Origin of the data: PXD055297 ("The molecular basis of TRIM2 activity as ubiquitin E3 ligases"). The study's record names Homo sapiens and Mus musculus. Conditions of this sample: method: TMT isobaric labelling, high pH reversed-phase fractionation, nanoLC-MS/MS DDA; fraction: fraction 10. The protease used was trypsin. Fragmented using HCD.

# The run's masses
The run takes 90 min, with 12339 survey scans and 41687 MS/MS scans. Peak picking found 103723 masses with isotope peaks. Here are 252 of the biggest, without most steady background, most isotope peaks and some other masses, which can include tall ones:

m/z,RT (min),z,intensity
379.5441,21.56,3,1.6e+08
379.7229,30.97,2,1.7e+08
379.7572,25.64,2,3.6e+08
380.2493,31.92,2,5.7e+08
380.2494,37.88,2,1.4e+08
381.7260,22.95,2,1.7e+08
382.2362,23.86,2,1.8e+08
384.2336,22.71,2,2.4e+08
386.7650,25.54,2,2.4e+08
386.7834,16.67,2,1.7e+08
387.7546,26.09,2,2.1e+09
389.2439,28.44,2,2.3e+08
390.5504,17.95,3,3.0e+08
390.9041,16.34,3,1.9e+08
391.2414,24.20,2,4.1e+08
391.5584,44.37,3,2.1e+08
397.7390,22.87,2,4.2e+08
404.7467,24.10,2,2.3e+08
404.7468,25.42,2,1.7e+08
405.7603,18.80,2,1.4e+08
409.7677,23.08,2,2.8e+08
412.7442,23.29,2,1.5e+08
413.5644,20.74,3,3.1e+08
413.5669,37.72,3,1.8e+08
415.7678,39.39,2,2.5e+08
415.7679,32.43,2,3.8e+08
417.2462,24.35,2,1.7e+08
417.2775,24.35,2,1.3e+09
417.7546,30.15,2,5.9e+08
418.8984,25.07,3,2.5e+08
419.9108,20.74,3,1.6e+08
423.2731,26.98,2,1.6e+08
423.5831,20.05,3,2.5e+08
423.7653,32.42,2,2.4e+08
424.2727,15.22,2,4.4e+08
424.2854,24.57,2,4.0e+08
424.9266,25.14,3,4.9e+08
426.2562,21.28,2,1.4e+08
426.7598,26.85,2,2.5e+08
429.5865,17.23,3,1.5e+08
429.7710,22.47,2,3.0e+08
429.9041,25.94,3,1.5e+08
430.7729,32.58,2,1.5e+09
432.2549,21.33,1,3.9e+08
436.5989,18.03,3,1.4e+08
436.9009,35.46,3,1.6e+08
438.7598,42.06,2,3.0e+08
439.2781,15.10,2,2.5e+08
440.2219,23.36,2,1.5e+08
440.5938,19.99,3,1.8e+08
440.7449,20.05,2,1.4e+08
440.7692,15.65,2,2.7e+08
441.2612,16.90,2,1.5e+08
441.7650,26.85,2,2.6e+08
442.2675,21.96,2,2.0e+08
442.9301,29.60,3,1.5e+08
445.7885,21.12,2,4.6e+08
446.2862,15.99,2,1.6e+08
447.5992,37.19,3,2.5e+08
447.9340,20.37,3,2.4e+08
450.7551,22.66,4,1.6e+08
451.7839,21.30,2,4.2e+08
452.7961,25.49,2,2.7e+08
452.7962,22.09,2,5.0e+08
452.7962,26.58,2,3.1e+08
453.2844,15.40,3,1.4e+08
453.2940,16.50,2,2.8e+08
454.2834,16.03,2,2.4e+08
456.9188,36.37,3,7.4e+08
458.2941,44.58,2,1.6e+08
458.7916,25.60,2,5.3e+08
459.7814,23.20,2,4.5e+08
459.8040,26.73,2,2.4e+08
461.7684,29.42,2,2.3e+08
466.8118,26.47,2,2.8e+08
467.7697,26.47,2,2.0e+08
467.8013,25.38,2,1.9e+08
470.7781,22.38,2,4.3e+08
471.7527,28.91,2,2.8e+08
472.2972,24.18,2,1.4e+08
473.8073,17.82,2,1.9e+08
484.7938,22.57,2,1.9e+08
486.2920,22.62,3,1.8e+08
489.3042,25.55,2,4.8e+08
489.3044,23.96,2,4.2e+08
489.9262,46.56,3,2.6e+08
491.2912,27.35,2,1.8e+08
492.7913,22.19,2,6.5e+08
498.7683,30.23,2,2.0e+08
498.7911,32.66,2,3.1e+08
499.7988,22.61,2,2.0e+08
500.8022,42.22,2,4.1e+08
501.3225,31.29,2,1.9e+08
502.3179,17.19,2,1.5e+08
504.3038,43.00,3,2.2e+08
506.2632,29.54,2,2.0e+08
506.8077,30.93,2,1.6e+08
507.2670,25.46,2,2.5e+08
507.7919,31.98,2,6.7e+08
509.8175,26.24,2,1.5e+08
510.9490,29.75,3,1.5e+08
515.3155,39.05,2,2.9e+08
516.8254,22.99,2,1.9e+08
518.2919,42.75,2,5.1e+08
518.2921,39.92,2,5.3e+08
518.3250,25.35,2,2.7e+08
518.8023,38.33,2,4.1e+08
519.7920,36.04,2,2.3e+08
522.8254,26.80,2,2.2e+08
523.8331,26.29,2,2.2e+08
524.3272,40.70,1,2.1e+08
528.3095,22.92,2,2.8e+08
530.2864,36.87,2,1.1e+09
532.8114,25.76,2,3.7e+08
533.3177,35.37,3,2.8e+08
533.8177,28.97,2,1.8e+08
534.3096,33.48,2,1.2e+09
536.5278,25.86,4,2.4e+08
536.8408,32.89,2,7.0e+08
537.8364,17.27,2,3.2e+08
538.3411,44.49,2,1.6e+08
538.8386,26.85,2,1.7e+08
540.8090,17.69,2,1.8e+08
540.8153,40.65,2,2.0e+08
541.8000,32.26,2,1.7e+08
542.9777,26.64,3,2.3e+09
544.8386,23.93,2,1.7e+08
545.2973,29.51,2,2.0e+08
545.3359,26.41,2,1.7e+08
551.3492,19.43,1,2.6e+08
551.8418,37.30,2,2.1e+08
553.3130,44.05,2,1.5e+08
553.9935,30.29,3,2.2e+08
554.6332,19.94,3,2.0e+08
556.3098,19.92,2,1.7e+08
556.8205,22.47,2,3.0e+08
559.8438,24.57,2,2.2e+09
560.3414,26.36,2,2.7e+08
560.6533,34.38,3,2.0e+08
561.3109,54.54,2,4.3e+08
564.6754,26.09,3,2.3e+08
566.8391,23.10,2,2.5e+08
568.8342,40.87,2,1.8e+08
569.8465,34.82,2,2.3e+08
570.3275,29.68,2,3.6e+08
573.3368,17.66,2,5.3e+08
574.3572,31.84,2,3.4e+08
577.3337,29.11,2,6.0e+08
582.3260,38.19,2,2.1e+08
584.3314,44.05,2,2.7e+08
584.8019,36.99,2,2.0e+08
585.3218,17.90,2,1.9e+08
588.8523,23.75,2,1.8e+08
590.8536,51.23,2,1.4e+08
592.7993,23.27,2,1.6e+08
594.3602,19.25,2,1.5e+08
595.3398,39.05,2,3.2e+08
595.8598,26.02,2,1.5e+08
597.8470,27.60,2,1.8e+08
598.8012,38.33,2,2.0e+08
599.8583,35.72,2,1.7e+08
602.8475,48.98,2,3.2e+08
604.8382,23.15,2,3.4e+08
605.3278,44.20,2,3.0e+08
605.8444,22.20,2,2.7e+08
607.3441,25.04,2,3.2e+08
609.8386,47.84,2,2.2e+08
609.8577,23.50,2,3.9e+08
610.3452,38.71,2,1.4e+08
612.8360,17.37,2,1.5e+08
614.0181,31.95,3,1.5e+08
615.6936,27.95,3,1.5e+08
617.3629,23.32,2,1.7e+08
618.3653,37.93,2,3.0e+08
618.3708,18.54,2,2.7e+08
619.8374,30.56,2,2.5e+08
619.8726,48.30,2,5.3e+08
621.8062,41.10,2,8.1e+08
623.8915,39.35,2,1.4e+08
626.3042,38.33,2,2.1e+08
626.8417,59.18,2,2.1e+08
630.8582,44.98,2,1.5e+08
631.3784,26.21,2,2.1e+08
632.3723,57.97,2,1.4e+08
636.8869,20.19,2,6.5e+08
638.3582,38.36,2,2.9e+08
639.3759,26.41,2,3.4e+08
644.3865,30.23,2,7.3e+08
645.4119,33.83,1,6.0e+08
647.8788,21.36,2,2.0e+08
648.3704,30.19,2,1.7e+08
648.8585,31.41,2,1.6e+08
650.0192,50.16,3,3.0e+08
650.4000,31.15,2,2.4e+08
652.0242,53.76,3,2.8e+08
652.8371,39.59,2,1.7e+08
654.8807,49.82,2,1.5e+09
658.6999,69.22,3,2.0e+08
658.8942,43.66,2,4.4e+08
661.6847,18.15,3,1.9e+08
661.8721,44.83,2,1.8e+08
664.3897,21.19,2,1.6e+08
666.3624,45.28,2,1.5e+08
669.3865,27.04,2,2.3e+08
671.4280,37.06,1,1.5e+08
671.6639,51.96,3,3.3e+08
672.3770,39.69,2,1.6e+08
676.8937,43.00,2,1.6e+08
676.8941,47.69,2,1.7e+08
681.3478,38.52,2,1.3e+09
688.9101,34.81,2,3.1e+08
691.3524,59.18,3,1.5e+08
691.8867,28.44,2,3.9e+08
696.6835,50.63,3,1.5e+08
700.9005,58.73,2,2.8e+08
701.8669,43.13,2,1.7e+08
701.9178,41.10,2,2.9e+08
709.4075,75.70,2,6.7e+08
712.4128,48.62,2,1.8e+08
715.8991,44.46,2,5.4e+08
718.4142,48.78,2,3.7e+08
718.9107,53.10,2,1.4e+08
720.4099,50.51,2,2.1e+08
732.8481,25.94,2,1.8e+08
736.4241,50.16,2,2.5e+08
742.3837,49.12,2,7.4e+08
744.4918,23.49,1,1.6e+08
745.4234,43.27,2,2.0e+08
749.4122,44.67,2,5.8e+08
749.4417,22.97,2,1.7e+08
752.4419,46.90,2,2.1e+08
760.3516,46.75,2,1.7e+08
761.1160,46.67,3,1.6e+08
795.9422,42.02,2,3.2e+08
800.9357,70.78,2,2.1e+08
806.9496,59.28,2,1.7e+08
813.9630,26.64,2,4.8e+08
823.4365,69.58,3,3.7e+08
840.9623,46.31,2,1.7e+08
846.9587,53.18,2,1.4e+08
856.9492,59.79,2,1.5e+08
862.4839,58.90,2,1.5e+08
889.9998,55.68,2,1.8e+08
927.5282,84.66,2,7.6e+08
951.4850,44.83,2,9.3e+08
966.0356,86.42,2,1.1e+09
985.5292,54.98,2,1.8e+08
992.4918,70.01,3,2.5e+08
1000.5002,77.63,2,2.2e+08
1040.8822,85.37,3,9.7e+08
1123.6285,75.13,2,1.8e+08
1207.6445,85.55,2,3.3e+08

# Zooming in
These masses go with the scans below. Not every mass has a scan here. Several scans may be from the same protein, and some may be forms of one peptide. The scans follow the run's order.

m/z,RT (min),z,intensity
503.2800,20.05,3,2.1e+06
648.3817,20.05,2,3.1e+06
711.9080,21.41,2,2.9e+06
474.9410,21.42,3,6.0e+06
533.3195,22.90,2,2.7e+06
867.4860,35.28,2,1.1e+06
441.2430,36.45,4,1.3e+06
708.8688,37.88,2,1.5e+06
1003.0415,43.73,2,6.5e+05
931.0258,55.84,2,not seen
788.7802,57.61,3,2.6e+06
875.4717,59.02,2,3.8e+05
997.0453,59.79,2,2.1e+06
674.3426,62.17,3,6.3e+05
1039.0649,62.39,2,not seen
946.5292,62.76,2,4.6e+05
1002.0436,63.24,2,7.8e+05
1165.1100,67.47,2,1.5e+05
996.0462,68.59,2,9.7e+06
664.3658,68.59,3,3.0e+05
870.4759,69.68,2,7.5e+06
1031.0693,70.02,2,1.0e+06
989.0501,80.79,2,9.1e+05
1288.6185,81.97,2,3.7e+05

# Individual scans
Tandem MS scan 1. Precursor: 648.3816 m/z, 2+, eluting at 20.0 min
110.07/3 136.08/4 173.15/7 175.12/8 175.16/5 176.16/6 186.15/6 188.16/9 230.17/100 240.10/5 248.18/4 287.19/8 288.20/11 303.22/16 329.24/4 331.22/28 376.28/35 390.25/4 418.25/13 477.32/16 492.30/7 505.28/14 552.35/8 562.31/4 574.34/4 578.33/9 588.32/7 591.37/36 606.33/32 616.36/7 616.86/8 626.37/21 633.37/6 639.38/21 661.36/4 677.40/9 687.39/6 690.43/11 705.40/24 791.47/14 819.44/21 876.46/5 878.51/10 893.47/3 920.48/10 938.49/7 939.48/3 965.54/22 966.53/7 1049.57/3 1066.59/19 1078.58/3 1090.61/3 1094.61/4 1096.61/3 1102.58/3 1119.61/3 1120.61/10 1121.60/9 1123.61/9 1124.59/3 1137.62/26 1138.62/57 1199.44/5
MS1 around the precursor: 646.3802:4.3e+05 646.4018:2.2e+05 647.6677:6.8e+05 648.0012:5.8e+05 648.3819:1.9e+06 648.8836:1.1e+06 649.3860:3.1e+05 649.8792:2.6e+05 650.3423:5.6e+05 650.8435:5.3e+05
Interpretation: [+229.1629]-TSSTVNTK[+229.1629]
Posterior probability: 99%
From: Sodium bicarbonate cotransporter 3 (Slc4a7, Q8BTY2)
Fragment matches: 376.28: y1, 477.32: y2, 591.37: y3, 690.43: y4, 791.47: y5, 878.51: y6, 965.54: y7, 331.22: b1, 418.25: b2, 505.28: b3, 606.33: b4, 705.40: b5, 819.44: b6, 920.48: b7, 574.34: y3-NH3, 588.32: b4-H2O, 687.39: b5-H2O, 303.22: a1, 390.25: a2, 578.33: a4, 677.40: a5, 639.38: precursor-H2O++, 230.17: whole tag

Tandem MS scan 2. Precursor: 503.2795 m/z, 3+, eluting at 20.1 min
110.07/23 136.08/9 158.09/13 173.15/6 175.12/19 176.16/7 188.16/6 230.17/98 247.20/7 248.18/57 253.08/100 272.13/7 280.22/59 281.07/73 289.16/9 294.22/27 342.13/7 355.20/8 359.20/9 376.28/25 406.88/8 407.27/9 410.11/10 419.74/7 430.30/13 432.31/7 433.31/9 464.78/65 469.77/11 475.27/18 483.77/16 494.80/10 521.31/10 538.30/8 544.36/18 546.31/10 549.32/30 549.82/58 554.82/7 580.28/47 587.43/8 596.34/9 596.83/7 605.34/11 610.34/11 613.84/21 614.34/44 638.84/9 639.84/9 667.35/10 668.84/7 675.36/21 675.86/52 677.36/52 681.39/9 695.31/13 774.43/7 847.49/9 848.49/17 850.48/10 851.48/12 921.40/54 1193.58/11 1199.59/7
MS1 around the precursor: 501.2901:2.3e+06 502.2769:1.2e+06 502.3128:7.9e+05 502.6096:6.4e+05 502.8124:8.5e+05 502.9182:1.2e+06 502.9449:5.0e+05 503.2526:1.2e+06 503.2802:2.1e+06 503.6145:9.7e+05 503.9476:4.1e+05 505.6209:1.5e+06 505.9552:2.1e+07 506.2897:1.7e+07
Interpretation: [+229.1629]-K[+229.1629]PEDYQGGR
Posterior probability: 99%
From: Protein disulfide-isomerase A6 (Pdia6, Q922R8)
Fragment matches: 175.12: y1, 289.16: y3, 580.28: y5, 695.31: y6, 921.40: y8, 587.43: b1, 294.22: b1++, 407.27: b3++, 464.78: b4++, 546.31: b5++, 610.34: b6++, 638.84: b7++, 158.09: y1-NH3, 272.13: y3-NH3, 342.13: int PED, 136.08: imm Y, 230.17: whole tag

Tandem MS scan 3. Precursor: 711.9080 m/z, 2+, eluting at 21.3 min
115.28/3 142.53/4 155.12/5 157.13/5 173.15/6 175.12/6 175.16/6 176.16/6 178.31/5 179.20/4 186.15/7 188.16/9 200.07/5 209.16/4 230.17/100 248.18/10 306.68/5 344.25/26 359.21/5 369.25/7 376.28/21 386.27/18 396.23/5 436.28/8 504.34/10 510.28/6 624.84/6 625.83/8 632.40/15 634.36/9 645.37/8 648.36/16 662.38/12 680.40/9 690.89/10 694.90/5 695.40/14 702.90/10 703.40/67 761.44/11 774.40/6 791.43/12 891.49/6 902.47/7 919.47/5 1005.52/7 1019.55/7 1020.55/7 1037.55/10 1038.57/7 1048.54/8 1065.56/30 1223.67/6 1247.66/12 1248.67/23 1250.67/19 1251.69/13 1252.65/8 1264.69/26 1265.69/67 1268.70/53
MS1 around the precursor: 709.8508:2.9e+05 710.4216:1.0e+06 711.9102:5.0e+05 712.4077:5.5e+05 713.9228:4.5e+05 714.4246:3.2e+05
Interpretation: [+229.1629]-RFEEQQK[+229.1629]
Posterior probability: 95%
From: Zinc finger CCHC domain-containing protein 8 (Zcchc8, Q9CYA6)
Fragment matches: 376.28: y1, 504.34: y2, 632.40: y3, 761.44: y4, 1037.55: y6, 386.27: b1, 662.38: b3, 791.43: b4, 510.28: y6-H2O++, 774.40: b4-NH3, 902.47: b5-NH3, 702.90: precursor-H2O++, 703.40: precursor-NH3++, 230.17: whole tag

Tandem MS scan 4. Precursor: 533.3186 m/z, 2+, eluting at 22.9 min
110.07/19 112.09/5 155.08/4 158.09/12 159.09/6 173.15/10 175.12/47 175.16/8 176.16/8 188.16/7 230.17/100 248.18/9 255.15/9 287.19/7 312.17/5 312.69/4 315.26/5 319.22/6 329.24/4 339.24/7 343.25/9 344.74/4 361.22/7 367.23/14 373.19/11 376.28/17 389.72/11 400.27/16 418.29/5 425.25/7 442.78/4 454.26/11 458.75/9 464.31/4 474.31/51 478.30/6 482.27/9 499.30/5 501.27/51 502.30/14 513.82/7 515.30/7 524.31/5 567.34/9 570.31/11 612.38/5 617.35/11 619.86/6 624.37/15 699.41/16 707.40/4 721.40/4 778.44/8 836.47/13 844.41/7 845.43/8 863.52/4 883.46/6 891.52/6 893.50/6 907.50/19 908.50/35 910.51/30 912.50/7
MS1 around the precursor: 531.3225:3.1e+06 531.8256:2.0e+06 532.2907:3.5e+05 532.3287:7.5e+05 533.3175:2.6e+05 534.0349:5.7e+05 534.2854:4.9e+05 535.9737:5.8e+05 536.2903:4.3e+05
Interpretation: [+229.1629]-HSLGPGLR
Posterior probability: 90%
From: Lysine-specific demethylase 2B (Kdm2b, Q6P1G2)
Fragment matches: 175.12: y1, 499.30: y5, 612.38: y6, 699.41: y7, 367.23: b1, 454.26: b2, 567.34: b3, 624.37: b4, 312.69: b4++, 361.22: b5++, 778.44: b6, 389.72: b6++, 891.52: b7, 158.09: y1-NH3, 425.25: y4-NH3, 482.27: y5-NH3, 339.24: a1, 524.31: precursor-H2O++, 110.07: imm H, 112.09: imm R-NH3, 230.17: whole tag

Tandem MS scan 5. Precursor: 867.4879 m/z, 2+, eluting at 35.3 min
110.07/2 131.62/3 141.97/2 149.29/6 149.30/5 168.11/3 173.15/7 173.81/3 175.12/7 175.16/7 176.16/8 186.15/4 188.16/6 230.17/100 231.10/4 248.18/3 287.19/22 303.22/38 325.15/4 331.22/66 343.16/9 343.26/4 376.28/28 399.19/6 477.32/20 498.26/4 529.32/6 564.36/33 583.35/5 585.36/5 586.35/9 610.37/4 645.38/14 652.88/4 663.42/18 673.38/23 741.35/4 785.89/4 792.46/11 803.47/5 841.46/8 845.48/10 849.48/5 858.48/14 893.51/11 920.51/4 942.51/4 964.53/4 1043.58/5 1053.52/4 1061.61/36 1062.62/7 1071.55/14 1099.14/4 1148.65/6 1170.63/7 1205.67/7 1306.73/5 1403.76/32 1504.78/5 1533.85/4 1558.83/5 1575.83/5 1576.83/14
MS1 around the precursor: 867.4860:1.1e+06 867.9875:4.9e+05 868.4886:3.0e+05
Interpretation: [+229.1629]-TPTGSPATEVSTK[+229.1629]
Posterior probability: 99%
From: Lysine-specific demethylase 2B (Kdm2b, Q6P1G2)
Fragment matches: 376.28: y1, 477.32: y2, 564.36: y3, 663.42: y4, 792.46: y5, 893.51: y6, 964.53: y7, 1061.61: y8, 1148.65: y9, 1205.67: y10, 1403.76: y12, 331.22: b1, 529.32: b3, 586.35: b4, 673.38: b5, 841.46: b7, 942.51: b8, 1071.55: b9, 1170.63: b10, 1043.58: y8-H2O, 1053.52: b9-H2O, 303.22: a1, 645.38: a5, 858.48: precursor-H2O++, 231.10: int TE, 343.16: int PTGS, 399.19: int PATE, 230.17: whole tag

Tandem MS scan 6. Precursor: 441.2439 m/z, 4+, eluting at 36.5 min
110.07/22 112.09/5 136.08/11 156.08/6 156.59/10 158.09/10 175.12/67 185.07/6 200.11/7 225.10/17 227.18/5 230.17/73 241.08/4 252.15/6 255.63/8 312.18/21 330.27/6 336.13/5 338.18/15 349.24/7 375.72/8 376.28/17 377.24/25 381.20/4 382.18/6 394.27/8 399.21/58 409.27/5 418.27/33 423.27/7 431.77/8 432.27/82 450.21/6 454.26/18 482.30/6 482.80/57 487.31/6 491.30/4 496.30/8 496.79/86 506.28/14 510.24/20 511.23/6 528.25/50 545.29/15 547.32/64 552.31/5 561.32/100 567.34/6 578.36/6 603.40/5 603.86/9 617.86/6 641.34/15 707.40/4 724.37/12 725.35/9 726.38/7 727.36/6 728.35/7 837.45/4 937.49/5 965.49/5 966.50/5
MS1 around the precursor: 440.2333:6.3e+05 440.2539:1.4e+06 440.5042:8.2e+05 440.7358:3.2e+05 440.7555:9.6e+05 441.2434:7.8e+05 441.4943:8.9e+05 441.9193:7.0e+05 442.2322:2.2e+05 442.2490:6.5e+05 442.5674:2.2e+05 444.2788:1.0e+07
Interpretation: [+229.1629]-FEK[+229.1629]EELESHR
Posterior probability: 99%
From: Sodium bicarbonate cotransporter 3 (Slc4a7, Q8BTY2)
Fragment matches: 175.12: y1, 312.18: y2, 156.59: y2++, 399.21: y3, 200.11: y3++, 528.25: y4, 641.34: y5, 450.21: y7++, 377.24: b1, 506.28: b2, 432.27: b3++, 496.79: b4++, 561.32: b5++, 617.86: b6++, 158.09: y1-NH3, 381.20: y3-H2O, 382.18: y3-NH3, 510.24: y4-H2O, 255.63: y4-H2O++, 423.27: b3-H2O++, 552.31: b5-H2O++, 349.24: a1, 225.10: int SH, 487.31: int EK[+229.1629], 110.07: imm H, 112.09: imm R-NH3, 230.17: whole tag

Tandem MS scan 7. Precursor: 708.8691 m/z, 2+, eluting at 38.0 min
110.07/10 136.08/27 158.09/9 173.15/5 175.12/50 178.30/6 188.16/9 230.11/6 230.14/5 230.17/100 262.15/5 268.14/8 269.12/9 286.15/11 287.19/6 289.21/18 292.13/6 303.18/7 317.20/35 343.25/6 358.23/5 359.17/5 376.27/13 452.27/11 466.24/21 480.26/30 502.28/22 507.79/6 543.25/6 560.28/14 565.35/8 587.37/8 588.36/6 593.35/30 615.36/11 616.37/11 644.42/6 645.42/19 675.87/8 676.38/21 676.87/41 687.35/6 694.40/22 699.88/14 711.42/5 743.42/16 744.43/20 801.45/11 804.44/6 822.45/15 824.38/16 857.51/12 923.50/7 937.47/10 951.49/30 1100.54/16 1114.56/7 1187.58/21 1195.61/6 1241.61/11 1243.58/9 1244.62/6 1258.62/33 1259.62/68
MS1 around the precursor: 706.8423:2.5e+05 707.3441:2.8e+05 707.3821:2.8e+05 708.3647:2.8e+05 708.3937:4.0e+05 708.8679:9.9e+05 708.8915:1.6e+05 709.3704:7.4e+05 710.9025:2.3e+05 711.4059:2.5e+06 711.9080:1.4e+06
Interpretation: [+229.1629]-SYLTQEYQR
Posterior probability: 99%
From: Lysine-specific demethylase 2B (Kdm2b, Q6P1G2)
Fragment matches: 175.12: y1, 303.18: y2, 466.24: y3, 824.38: y6, 937.47: y7, 1100.54: y8, 317.20: b1, 480.26: b2, 593.35: b3, 694.40: b4, 822.45: b5, 951.49: b6, 1114.56: b7, 158.09: y1-NH3, 286.15: y2-NH3, 676.38: b4-H2O, 804.44: b5-H2O, 289.21: a1, 452.27: a2, 565.35: a3, 923.50: a6, 230.11: int TQ, 292.13: int YQ, 136.08: imm Y, 230.17: whole tag
Probable co-eluting peptide: [+229.1629]-SANLQLPSNSR (2+, m/z 708.39): 262.15: y2, 502.28: b3, 560.28: y5, 615.36: b4, 743.42: b5

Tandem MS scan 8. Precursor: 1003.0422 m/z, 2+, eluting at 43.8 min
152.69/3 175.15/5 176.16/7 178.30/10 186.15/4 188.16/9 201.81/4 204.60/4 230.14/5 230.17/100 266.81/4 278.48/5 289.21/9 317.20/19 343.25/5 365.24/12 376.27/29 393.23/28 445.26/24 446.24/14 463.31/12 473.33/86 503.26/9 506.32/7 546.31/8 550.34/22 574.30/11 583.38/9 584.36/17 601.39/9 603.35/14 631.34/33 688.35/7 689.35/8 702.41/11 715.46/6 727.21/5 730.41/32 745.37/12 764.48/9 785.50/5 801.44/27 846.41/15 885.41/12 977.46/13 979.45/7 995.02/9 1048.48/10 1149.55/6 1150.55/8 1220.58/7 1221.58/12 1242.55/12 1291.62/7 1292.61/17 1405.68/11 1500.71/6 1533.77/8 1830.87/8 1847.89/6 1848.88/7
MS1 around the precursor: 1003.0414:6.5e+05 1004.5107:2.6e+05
Interpretation: [+229.1629]-SEGANGTMATAAIQPK[+229.1629]
Posterior probability: 99%
From: SH3 domain-containing kinase-binding protein 1 (Sh3kbp1, Q8R550)
Fragment matches: 376.27: y1, 473.33: y2, 601.39: y3, 785.50: y5, 317.20: b1, 446.24: b2, 503.26: b3, 574.30: b4, 688.35: b5, 745.37: b6, 846.41: b7, 977.46: b8, 1048.48: b9, 1149.55: b10, 1220.58: b11, 1291.62: b12, 583.38: y3-H2O, 584.36: y3-NH3, 289.21: a1, 546.31: a4, 230.17: whole tag, 1150.55: b10 isotope

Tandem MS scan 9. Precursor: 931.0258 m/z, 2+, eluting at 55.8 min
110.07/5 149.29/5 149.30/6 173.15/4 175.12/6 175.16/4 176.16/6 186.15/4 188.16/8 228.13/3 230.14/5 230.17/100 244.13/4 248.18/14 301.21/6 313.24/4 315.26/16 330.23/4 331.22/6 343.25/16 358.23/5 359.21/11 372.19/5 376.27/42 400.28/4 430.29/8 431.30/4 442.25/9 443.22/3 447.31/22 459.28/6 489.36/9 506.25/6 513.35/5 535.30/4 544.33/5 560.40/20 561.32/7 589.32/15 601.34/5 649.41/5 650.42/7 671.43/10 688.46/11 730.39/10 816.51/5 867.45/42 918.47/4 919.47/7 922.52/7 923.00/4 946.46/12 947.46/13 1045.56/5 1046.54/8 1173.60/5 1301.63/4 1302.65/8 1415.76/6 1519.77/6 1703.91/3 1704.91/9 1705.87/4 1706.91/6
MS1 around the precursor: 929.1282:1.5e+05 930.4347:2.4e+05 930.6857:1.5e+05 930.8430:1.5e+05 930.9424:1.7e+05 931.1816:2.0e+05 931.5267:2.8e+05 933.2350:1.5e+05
Interpretation: [+229.1629]-ISNGESEVQQLAK[+229.1629]
Posterior probability: 99%
From: VWFA and cache domain-containing protein 1 (Cachd1, Q6PDJ1)
Fragment matches: 376.27: y1, 447.31: y2, 560.40: y3, 688.46: y4, 816.51: y5, 343.25: b1, 430.29: b2, 544.33: b3, 601.34: b4, 730.39: b5, 946.46: b7, 1045.56: b8, 1173.60: b9, 1301.63: b10, 671.43: y4-NH3, 315.26: a1, 918.47: a7, 922.52: precursor-NH3++, 230.17: whole tag, 947.46: b7 isotope

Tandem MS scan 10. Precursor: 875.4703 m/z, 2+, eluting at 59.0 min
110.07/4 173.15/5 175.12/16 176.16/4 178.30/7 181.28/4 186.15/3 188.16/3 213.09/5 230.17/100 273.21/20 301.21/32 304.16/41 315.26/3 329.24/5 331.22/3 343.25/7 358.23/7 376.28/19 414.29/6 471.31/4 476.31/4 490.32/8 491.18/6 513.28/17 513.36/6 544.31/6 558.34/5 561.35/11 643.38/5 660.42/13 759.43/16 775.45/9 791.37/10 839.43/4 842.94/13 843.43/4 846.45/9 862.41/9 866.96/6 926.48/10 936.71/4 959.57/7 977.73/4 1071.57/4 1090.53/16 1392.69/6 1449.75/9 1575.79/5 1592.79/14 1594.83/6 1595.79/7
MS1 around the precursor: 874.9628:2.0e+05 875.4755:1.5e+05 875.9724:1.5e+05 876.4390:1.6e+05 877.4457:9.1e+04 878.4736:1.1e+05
Interpretation: none found

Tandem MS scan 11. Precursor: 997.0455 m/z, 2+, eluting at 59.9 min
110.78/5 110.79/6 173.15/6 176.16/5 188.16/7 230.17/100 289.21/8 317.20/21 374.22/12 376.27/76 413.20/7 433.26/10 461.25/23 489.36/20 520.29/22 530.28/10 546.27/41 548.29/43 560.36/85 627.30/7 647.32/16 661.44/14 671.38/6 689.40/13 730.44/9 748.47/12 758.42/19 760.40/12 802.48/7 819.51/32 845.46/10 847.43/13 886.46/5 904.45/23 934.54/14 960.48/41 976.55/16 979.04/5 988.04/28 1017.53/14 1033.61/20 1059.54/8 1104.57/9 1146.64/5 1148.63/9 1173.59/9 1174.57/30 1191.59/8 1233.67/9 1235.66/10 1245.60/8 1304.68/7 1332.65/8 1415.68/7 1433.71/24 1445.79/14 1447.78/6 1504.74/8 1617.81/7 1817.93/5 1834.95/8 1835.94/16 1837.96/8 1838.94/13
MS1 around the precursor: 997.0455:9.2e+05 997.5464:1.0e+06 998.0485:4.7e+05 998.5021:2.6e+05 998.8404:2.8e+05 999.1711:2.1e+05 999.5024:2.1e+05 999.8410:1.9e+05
Interpretation: [+229.1629]-SNDTLSGISSIEPSK[+229.1629]
Posterior probability: 99%
From: Mitoguardin 2 (Miga2, Q8BK03)
Fragment matches: 376.27: y1, 560.36: y3, 689.40: y4, 802.48: y5, 976.55: y7, 1146.64: y9, 1233.67: y10, 317.20: b1, 546.27: b3, 647.32: b4, 760.40: b5, 847.43: b6, 904.45: b7, 1017.53: b8, 1104.57: b9, 1191.59: b10, 1304.68: b11, 1433.71: b12, 1617.81: b14, 671.38: y4-H2O, 886.46: b7-H2O, 1173.59: b10-H2O, 1174.57: b10-NH3, 289.21: a1, 988.04: precursor-H2O++, 230.17: whole tag

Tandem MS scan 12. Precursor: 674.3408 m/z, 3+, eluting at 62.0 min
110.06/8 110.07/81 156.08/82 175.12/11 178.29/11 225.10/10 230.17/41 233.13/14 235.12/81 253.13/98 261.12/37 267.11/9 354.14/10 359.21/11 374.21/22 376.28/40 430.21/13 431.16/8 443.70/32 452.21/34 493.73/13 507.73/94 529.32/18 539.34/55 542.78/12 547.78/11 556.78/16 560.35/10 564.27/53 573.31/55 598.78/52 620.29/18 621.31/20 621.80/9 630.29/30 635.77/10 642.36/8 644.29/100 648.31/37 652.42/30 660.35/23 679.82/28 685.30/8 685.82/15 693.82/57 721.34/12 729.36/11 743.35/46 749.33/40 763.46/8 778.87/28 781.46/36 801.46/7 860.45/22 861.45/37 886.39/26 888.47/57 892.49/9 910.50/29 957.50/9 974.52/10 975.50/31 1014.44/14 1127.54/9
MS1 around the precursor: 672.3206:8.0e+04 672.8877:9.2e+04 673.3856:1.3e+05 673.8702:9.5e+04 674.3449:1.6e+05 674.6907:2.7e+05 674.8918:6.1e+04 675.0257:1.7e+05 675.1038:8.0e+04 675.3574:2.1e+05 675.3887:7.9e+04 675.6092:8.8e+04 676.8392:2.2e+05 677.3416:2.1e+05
Interpretation: [+229.1629]-TC[+57.0215]EEHQLC[+57.0215]VVAVLPH
Posterior probability: 99%
From: Protein disulfide-isomerase A6 (Pdia6, Q922R8)
Fragment matches: 156.08: y1, 253.13: y2, 620.29: b3, 749.33: b4, 886.39: b5, 443.70: b5++, 1014.44: b6, 507.73: b6++, 1127.54: b7, 564.27: b7++, 644.29: b8++, 693.82: b9++, 743.35: b10++, 778.87: b11++, 235.12: y2-H2O, 635.77: b8-NH3++, 685.30: b9-NH3++, 721.34: a4, 267.11: int EH, 110.07: imm H, 230.17: whole tag

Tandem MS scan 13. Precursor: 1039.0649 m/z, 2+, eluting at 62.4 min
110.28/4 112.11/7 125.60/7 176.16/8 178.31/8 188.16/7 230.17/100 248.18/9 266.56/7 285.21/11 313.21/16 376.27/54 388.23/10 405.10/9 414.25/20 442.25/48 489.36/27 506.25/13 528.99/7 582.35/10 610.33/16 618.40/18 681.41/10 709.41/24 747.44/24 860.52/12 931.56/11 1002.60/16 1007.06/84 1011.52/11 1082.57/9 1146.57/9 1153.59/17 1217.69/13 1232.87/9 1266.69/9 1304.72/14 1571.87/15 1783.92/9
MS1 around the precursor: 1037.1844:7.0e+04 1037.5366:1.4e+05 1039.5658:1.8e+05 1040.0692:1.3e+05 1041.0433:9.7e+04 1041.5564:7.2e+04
Interpretation: [+229.1629]-M[+15.9949]EPAVSSQAAIEELK[+229.1629]
Posterior probability: 99%
From: SH3 domain-containing kinase-binding protein 1 (Sh3kbp1, Q8R550)
Fragment matches: 376.27: y1, 489.36: y2, 618.40: y3, 747.44: y4, 860.52: y5, 931.56: y6, 1002.60: y7, 1217.69: y9, 1304.72: y10, 1571.87: y13, 506.25: b2, 1146.57: b9, 442.25: b2-CH4SO, 610.33: b4-CH4SO, 709.41: b5-CH4SO, 1011.52: b8-CH4SO, 1082.57: b9-CH4SO, 1266.69: b11-CH4SO, 1007.06: precursor-CH4SO++, 230.17: whole tag

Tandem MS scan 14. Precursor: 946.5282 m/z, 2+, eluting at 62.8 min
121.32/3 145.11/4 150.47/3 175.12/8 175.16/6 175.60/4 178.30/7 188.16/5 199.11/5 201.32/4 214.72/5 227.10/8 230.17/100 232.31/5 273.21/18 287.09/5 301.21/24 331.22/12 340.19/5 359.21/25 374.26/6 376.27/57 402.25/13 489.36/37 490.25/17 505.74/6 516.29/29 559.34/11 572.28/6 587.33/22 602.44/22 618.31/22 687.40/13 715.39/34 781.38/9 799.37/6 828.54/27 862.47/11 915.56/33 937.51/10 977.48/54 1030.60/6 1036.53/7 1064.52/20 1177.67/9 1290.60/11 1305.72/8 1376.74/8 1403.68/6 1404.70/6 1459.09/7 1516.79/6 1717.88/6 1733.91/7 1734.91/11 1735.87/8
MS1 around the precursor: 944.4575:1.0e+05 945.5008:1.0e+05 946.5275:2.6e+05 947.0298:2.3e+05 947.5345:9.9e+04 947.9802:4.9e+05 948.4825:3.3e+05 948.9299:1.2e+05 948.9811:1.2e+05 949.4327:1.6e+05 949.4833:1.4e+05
Interpretation: [+229.1629]-ATNAQFDSPEILK[+229.1629]
Posterior probability: 99%
From: Gamma-tubulin complex component 3 (Tubgcp3, P58854)
Fragment matches: 376.27: y1, 489.36: y2, 602.44: y3, 828.54: y5, 915.56: y6, 1030.60: y7, 1177.67: y8, 1305.72: y9, 1376.74: y10, 301.21: b1, 402.25: b2, 516.29: b3, 587.33: b4, 715.39: b5, 862.47: b6, 977.48: b7, 1064.52: b8, 1290.60: b10, 1403.68: b11, 1516.79: b12, 273.21: a1, 374.26: a2, 559.34: a4, 687.40: a5, 1036.53: a8, 937.51: precursor-H2O++, 199.11: int PE-CO, 227.10: int PE, 230.17: whole tag, 1404.70: b11 isotope

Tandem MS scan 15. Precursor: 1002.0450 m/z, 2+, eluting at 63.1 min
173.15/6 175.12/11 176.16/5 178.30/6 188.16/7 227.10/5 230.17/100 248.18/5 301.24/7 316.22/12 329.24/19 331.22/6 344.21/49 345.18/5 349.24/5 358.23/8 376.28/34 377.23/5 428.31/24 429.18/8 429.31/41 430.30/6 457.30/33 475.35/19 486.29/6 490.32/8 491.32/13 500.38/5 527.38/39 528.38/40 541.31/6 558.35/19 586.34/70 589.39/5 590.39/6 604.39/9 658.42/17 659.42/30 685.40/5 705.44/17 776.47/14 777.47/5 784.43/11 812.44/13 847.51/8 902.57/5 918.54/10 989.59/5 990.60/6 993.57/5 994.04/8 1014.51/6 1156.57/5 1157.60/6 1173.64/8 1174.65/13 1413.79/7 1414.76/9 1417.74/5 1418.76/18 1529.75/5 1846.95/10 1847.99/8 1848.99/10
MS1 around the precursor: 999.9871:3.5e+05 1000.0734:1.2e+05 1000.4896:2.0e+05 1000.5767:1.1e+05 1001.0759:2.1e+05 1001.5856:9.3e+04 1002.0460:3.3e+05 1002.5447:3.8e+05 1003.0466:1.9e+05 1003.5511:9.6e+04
Interpretation: [+229.1629]-NLEPEW[+15.9949]AAAATEVK[+229.1629]
Posterior probability: 75%
From: Protein disulfide-isomerase A6 (Pdia6, Q922R8), if the peptide is right
Fragment matches: 376.28: y1, 475.35: y2, 604.39: y3, 705.44: y4, 776.47: y5, 847.51: y6, 918.54: y7, 989.59: y8, 1417.74: y11, 344.21: b1, 457.30: b2, 586.34: b3, 812.44: b5, 1014.51: b6, 1156.57: b8, 486.29: y8-H2O++, 1173.64: y9-H2O, 1174.65: y9-NH3, 1529.75: y12-NH3, 316.22: a1, 429.31: a2, 558.35: a3, 227.10: int EP, 429.18: int PEW[+15.9949], 230.17: whole tag

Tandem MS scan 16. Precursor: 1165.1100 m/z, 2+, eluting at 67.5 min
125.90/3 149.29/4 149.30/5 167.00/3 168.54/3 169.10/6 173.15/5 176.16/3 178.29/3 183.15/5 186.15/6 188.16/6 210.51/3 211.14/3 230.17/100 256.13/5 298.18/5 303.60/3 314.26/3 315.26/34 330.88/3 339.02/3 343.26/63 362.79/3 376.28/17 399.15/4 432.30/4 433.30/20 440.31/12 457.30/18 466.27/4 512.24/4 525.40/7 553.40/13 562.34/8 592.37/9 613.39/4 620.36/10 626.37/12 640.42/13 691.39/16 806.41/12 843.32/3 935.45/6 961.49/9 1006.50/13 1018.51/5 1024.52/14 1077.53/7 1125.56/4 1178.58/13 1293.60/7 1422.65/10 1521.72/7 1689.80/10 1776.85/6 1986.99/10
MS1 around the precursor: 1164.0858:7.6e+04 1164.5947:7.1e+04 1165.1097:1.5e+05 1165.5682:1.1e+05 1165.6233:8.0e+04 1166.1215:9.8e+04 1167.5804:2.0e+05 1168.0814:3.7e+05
Interpretation: [+229.1629]-LPISPAVEDTAAEDEEGK[+229.1629]
Posterior probability: 99%
From: Leukemia inhibitory factor receptor (Lifr, P42703)
Fragment matches: 376.28: y1, 433.30: y2, 562.34: y3, 691.39: y4, 806.41: y5, 935.45: y6, 1006.50: y7, 1077.53: y8, 1178.58: y9, 1293.60: y10, 1422.65: y11, 1521.72: y12, 1689.80: y14, 1776.85: y15, 1986.99: y17, 343.26: b1, 440.31: b2, 553.40: b3, 640.42: b4, 315.26: a1, 525.40: a3, 169.10: int PA, 183.15: int PI-CO, 211.14: int PI, 256.13: int SPA, 298.18: int PIS, 466.27: int PISPA, 230.17: whole tag

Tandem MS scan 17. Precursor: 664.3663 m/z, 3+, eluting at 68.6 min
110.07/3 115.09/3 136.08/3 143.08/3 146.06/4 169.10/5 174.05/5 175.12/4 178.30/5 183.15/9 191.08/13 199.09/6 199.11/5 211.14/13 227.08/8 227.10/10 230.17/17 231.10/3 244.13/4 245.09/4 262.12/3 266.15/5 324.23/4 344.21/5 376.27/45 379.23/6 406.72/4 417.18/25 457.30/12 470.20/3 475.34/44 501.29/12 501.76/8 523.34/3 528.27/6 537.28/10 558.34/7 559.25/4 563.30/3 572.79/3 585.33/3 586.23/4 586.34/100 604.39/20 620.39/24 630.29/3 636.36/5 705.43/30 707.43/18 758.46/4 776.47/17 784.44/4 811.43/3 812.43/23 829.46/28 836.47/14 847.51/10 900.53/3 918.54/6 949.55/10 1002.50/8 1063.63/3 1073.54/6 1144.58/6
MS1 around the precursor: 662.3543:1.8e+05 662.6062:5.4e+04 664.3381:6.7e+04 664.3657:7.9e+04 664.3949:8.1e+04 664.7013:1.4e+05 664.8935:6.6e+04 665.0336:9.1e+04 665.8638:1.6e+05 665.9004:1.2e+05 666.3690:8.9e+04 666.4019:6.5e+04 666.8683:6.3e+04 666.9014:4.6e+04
Interpretation: [+229.1629]-NLEPEW[+3.9949]AAAATEVK[+229.1629]
Posterior probability: 90%
From: Protein disulfide-isomerase A6 (Pdia6, Q922R8)
Fragment matches: 376.27: y1, 475.34: y2, 604.39: y3, 705.43: y4, 776.47: y5, 847.51: y6, 918.54: y7, 344.21: b1, 457.30: b2, 586.34: b3, 812.43: b5, 1002.50: b6, 1073.54: b7, 1144.58: b8, 758.46: y5-H2O, 900.53: y7-H2O, 558.34: a3, 784.44: a5, 115.09: int AA-CO, 143.08: int AA, 199.11: int EP-CO, 227.10: int EP, 231.10: int TE, 244.13: int AAT, 262.12: int W[+3.9949]A, 417.18: int PEW[+3.9949], 559.25: int PEW[+3.9949]AA, 630.29: int PEW[+3.9949]AAA, 230.17: whole tag

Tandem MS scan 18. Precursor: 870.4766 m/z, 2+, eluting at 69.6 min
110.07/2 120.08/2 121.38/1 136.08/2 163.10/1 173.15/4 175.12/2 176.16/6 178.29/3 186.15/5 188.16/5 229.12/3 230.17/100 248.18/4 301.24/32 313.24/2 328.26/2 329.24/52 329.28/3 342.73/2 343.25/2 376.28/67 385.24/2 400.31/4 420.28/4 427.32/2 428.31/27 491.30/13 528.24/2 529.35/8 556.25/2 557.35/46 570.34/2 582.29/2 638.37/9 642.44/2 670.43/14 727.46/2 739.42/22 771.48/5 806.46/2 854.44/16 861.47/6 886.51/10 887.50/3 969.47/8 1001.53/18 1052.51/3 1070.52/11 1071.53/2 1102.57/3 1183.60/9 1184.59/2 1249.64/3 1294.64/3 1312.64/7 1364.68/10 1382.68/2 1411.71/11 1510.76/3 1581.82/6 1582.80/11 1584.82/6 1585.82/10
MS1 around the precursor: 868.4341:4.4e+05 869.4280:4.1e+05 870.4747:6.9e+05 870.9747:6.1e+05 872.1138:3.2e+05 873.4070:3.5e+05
Interpretation: [+229.1629]-VVELTDDTFDK[+229.1629]
Posterior probability: 99%
From: Protein disulfide-isomerase A6 (Pdia6, Q922R8)
Fragment matches: 376.28: y1, 491.30: y2, 638.37: y3, 739.42: y4, 854.44: y5, 969.47: y6, 1070.52: y7, 1183.60: y8, 1312.64: y9, 1411.71: y10, 329.24: b1, 428.31: b2, 557.35: b3, 670.43: b4, 771.48: b5, 886.51: b6, 1001.53: b7, 1102.57: b8, 1249.64: b9, 1364.68: b10, 1052.51: y7-H2O, 1294.64: y9-H2O, 301.24: a1, 400.31: a2, 529.35: a3, 642.44: a4, 861.47: precursor-H2O++, 229.12: int VE, 120.08: imm F, 230.17: whole tag

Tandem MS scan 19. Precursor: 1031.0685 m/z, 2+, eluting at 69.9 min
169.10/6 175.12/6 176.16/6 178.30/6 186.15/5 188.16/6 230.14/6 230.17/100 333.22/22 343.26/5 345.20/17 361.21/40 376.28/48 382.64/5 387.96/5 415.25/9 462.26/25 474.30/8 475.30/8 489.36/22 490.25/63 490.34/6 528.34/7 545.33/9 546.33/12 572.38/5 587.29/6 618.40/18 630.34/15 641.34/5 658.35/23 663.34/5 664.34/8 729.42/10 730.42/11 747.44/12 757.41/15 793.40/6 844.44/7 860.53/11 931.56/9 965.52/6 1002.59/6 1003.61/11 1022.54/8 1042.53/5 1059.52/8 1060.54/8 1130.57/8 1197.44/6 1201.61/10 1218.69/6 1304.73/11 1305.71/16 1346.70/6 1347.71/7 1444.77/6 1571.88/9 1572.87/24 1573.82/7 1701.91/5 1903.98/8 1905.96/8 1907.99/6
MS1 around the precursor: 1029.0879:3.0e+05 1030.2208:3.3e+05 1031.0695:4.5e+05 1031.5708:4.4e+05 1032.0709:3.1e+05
Compared with scan 13, this peptide measures about 15.99 Da lighter. Shared peaks include scan 13's y1, y2, y3, y4, y5, y6, y10 and y13. Shifted by that mass: scan 13's b2 to 490.25, b9 to 1130.57.
Interpretation: [+229.1629]-MEPAVSSQAAIEELK[+229.1629]
Posterior probability: 99%
From: SH3 domain-containing kinase-binding protein 1 (Sh3kbp1, Q8R550)
Fragment matches: 376.28: y1, 489.36: y2, 618.40: y3, 747.44: y4, 860.53: y5, 931.56: y6, 1304.73: y10, 1571.88: y13, 361.21: b1, 490.25: b2, 658.35: b4, 757.41: b5, 844.44: b6, 1130.57: b9, 1201.61: b10, 730.42: y4-NH3, 333.22: a1, 462.26: a2, 630.34: a4, 729.42: a5, 1022.54: precursor-NH3++, 169.10: int PA, 230.17: whole tag

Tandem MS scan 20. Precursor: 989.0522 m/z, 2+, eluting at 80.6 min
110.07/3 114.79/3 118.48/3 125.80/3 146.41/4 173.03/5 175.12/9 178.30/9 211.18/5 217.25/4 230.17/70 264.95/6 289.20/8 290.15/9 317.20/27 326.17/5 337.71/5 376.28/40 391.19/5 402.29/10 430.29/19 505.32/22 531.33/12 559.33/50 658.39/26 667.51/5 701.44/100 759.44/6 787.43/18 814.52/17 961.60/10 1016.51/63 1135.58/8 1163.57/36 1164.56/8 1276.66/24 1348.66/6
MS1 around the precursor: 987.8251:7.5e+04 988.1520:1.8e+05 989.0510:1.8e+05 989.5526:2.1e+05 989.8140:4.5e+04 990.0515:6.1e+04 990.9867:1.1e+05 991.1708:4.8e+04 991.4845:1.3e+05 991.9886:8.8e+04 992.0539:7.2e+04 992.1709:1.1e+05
Interpretation: [+229.1629]-SIEVENDFLPVEK[+229.1629]
Posterior probability: 99%
From: SH3 domain-containing kinase-binding protein 1 (Sh3kbp1, Q8R550)
Fragment matches: 376.28: y1, 505.32: y2, 701.44: y4, 814.52: y5, 961.60: y6, 317.20: b1, 430.29: b2, 559.33: b3, 658.39: b4, 787.43: b5, 1016.51: b7, 1163.57: b8, 1276.66: b9, 289.20: a1, 402.29: a2, 531.33: a3, 759.44: a5, 1135.58: a8, 326.17: int PVE, 230.17: whole tag

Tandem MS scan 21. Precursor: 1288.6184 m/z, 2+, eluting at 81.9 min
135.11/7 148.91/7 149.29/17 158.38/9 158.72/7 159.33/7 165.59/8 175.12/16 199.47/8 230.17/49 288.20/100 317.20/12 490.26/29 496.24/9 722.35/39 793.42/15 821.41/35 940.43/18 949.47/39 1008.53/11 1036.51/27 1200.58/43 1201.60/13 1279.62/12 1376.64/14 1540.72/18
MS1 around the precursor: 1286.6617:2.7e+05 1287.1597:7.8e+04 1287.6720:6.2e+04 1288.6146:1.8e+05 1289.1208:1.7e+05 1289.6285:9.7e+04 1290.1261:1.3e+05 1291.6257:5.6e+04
Interpretation: [+229.1629]-SSSGSSVQSPQDFLSFTDSDLR
Posterior probability: 90%
From: Protein AF-10 (Mllt10, O54826)
Fragment matches: 175.12: y1, 288.20: y2, 490.26: y4, 940.43: y8, 1200.58: y10, 1540.72: y13, 317.20: b1, 722.35: b6, 821.41: b7, 949.47: b8, 1036.51: b9, 1376.64: b12, 793.42: a7, 1279.62: precursor-H2O++, 230.17: whole tag

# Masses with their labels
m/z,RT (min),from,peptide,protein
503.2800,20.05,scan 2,[+229.1629]-K[+229.1629]PEDYQGGR,Pdia6
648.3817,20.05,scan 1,[+229.1629]-TSSTVNTK[+229.1629],Slc4a7
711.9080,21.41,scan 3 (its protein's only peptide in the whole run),[+229.1629]-RFEEQQK[+229.1629],Zcchc8 (rests on one peptide)
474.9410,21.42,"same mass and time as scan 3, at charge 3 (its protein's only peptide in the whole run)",[+229.1629]-RFEEQQK[+229.1629],Zcchc8 (rests on one peptide)
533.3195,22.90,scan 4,[+229.1629]-HSLGPGLR,Kdm2b
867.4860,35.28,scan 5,[+229.1629]-TPTGSPATEVSTK[+229.1629],Kdm2b
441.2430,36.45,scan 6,[+229.1629]-FEK[+229.1629]EELESHR,Slc4a7
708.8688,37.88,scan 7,[+229.1629]-SYLTQEYQR,Kdm2b
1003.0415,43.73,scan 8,[+229.1629]-SEGANGTMATAAIQPK[+229.1629],Sh3kbp1
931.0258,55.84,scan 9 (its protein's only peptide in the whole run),[+229.1629]-ISNGESEVQQLAK[+229.1629],Cachd1 (rests on one peptide)
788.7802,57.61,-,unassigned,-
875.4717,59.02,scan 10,unassigned,-
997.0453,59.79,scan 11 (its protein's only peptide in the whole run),[+229.1629]-SNDTLSGISSIEPSK[+229.1629],Miga2 (rests on one peptide)
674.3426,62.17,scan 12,[+229.1629]-TC[+57.0215]EEHQLC[+57.0215]VVAVLPH,Pdia6
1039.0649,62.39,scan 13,[+229.1629]-M[+15.9949]EPAVSSQAAIEELK[+229.1629],Sh3kbp1
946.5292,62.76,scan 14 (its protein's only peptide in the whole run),[+229.1629]-ATNAQFDSPEILK[+229.1629],Tubgcp3 (rests on one peptide)
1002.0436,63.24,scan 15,[+229.1629]-NLEPEW[+15.9949]AAAATEVK[+229.1629] (uncertain),"Pdia6, if the peptide is right"
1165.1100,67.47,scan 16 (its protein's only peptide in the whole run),[+229.1629]-LPISPAVEDTAAEDEEGK[+229.1629],Lifr (rests on one peptide)
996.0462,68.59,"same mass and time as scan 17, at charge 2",[+229.1629]-NLEPEW[+3.9949]AAAATEVK[+229.1629],Pdia6
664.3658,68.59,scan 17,[+229.1629]-NLEPEW[+3.9949]AAAATEVK[+229.1629],Pdia6
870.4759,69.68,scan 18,[+229.1629]-VVELTDDTFDK[+229.1629],Pdia6
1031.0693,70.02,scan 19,[+229.1629]-MEPAVSSQAAIEELK[+229.1629],Sh3kbp1
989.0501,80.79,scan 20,[+229.1629]-SIEVENDFLPVEK[+229.1629],Sh3kbp1
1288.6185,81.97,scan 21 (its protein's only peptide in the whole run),[+229.1629]-SSSGSSVQSPQDFLSFTDSDLR,Mllt10 (rests on one peptide)

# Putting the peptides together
- Scans 1 and 6: 2 peptides of Sodium bicarbonate cotransporter 3 (Slc4a7, Q8BTY2). These scans cover residues 29-46 of its 1034 residues.
- Scans 2, 12, 17 and 18: 4 peptides of Protein disulfide-isomerase A6 (Pdia6, Q922R8). These scans cover residues 110-118, 162-172, 195-208 and 290-304 of its 440 residues. Scan 15 may belong here too.
- Scans 4, 5 and 7: 3 peptides of Lysine-specific demethylase 2B (Kdm2b, Q6P1G2). These scans cover residues 347-355, 466-478 and 983-990 of its 1309 residues.
- Scans 8, 13, 19 and 20: 3 peptides of SH3 domain-containing kinase-binding protein 1 (Sh3kbp1, Q8R550). These scans cover residues 237-252, 274-286 and 643-657 of its 709 residues.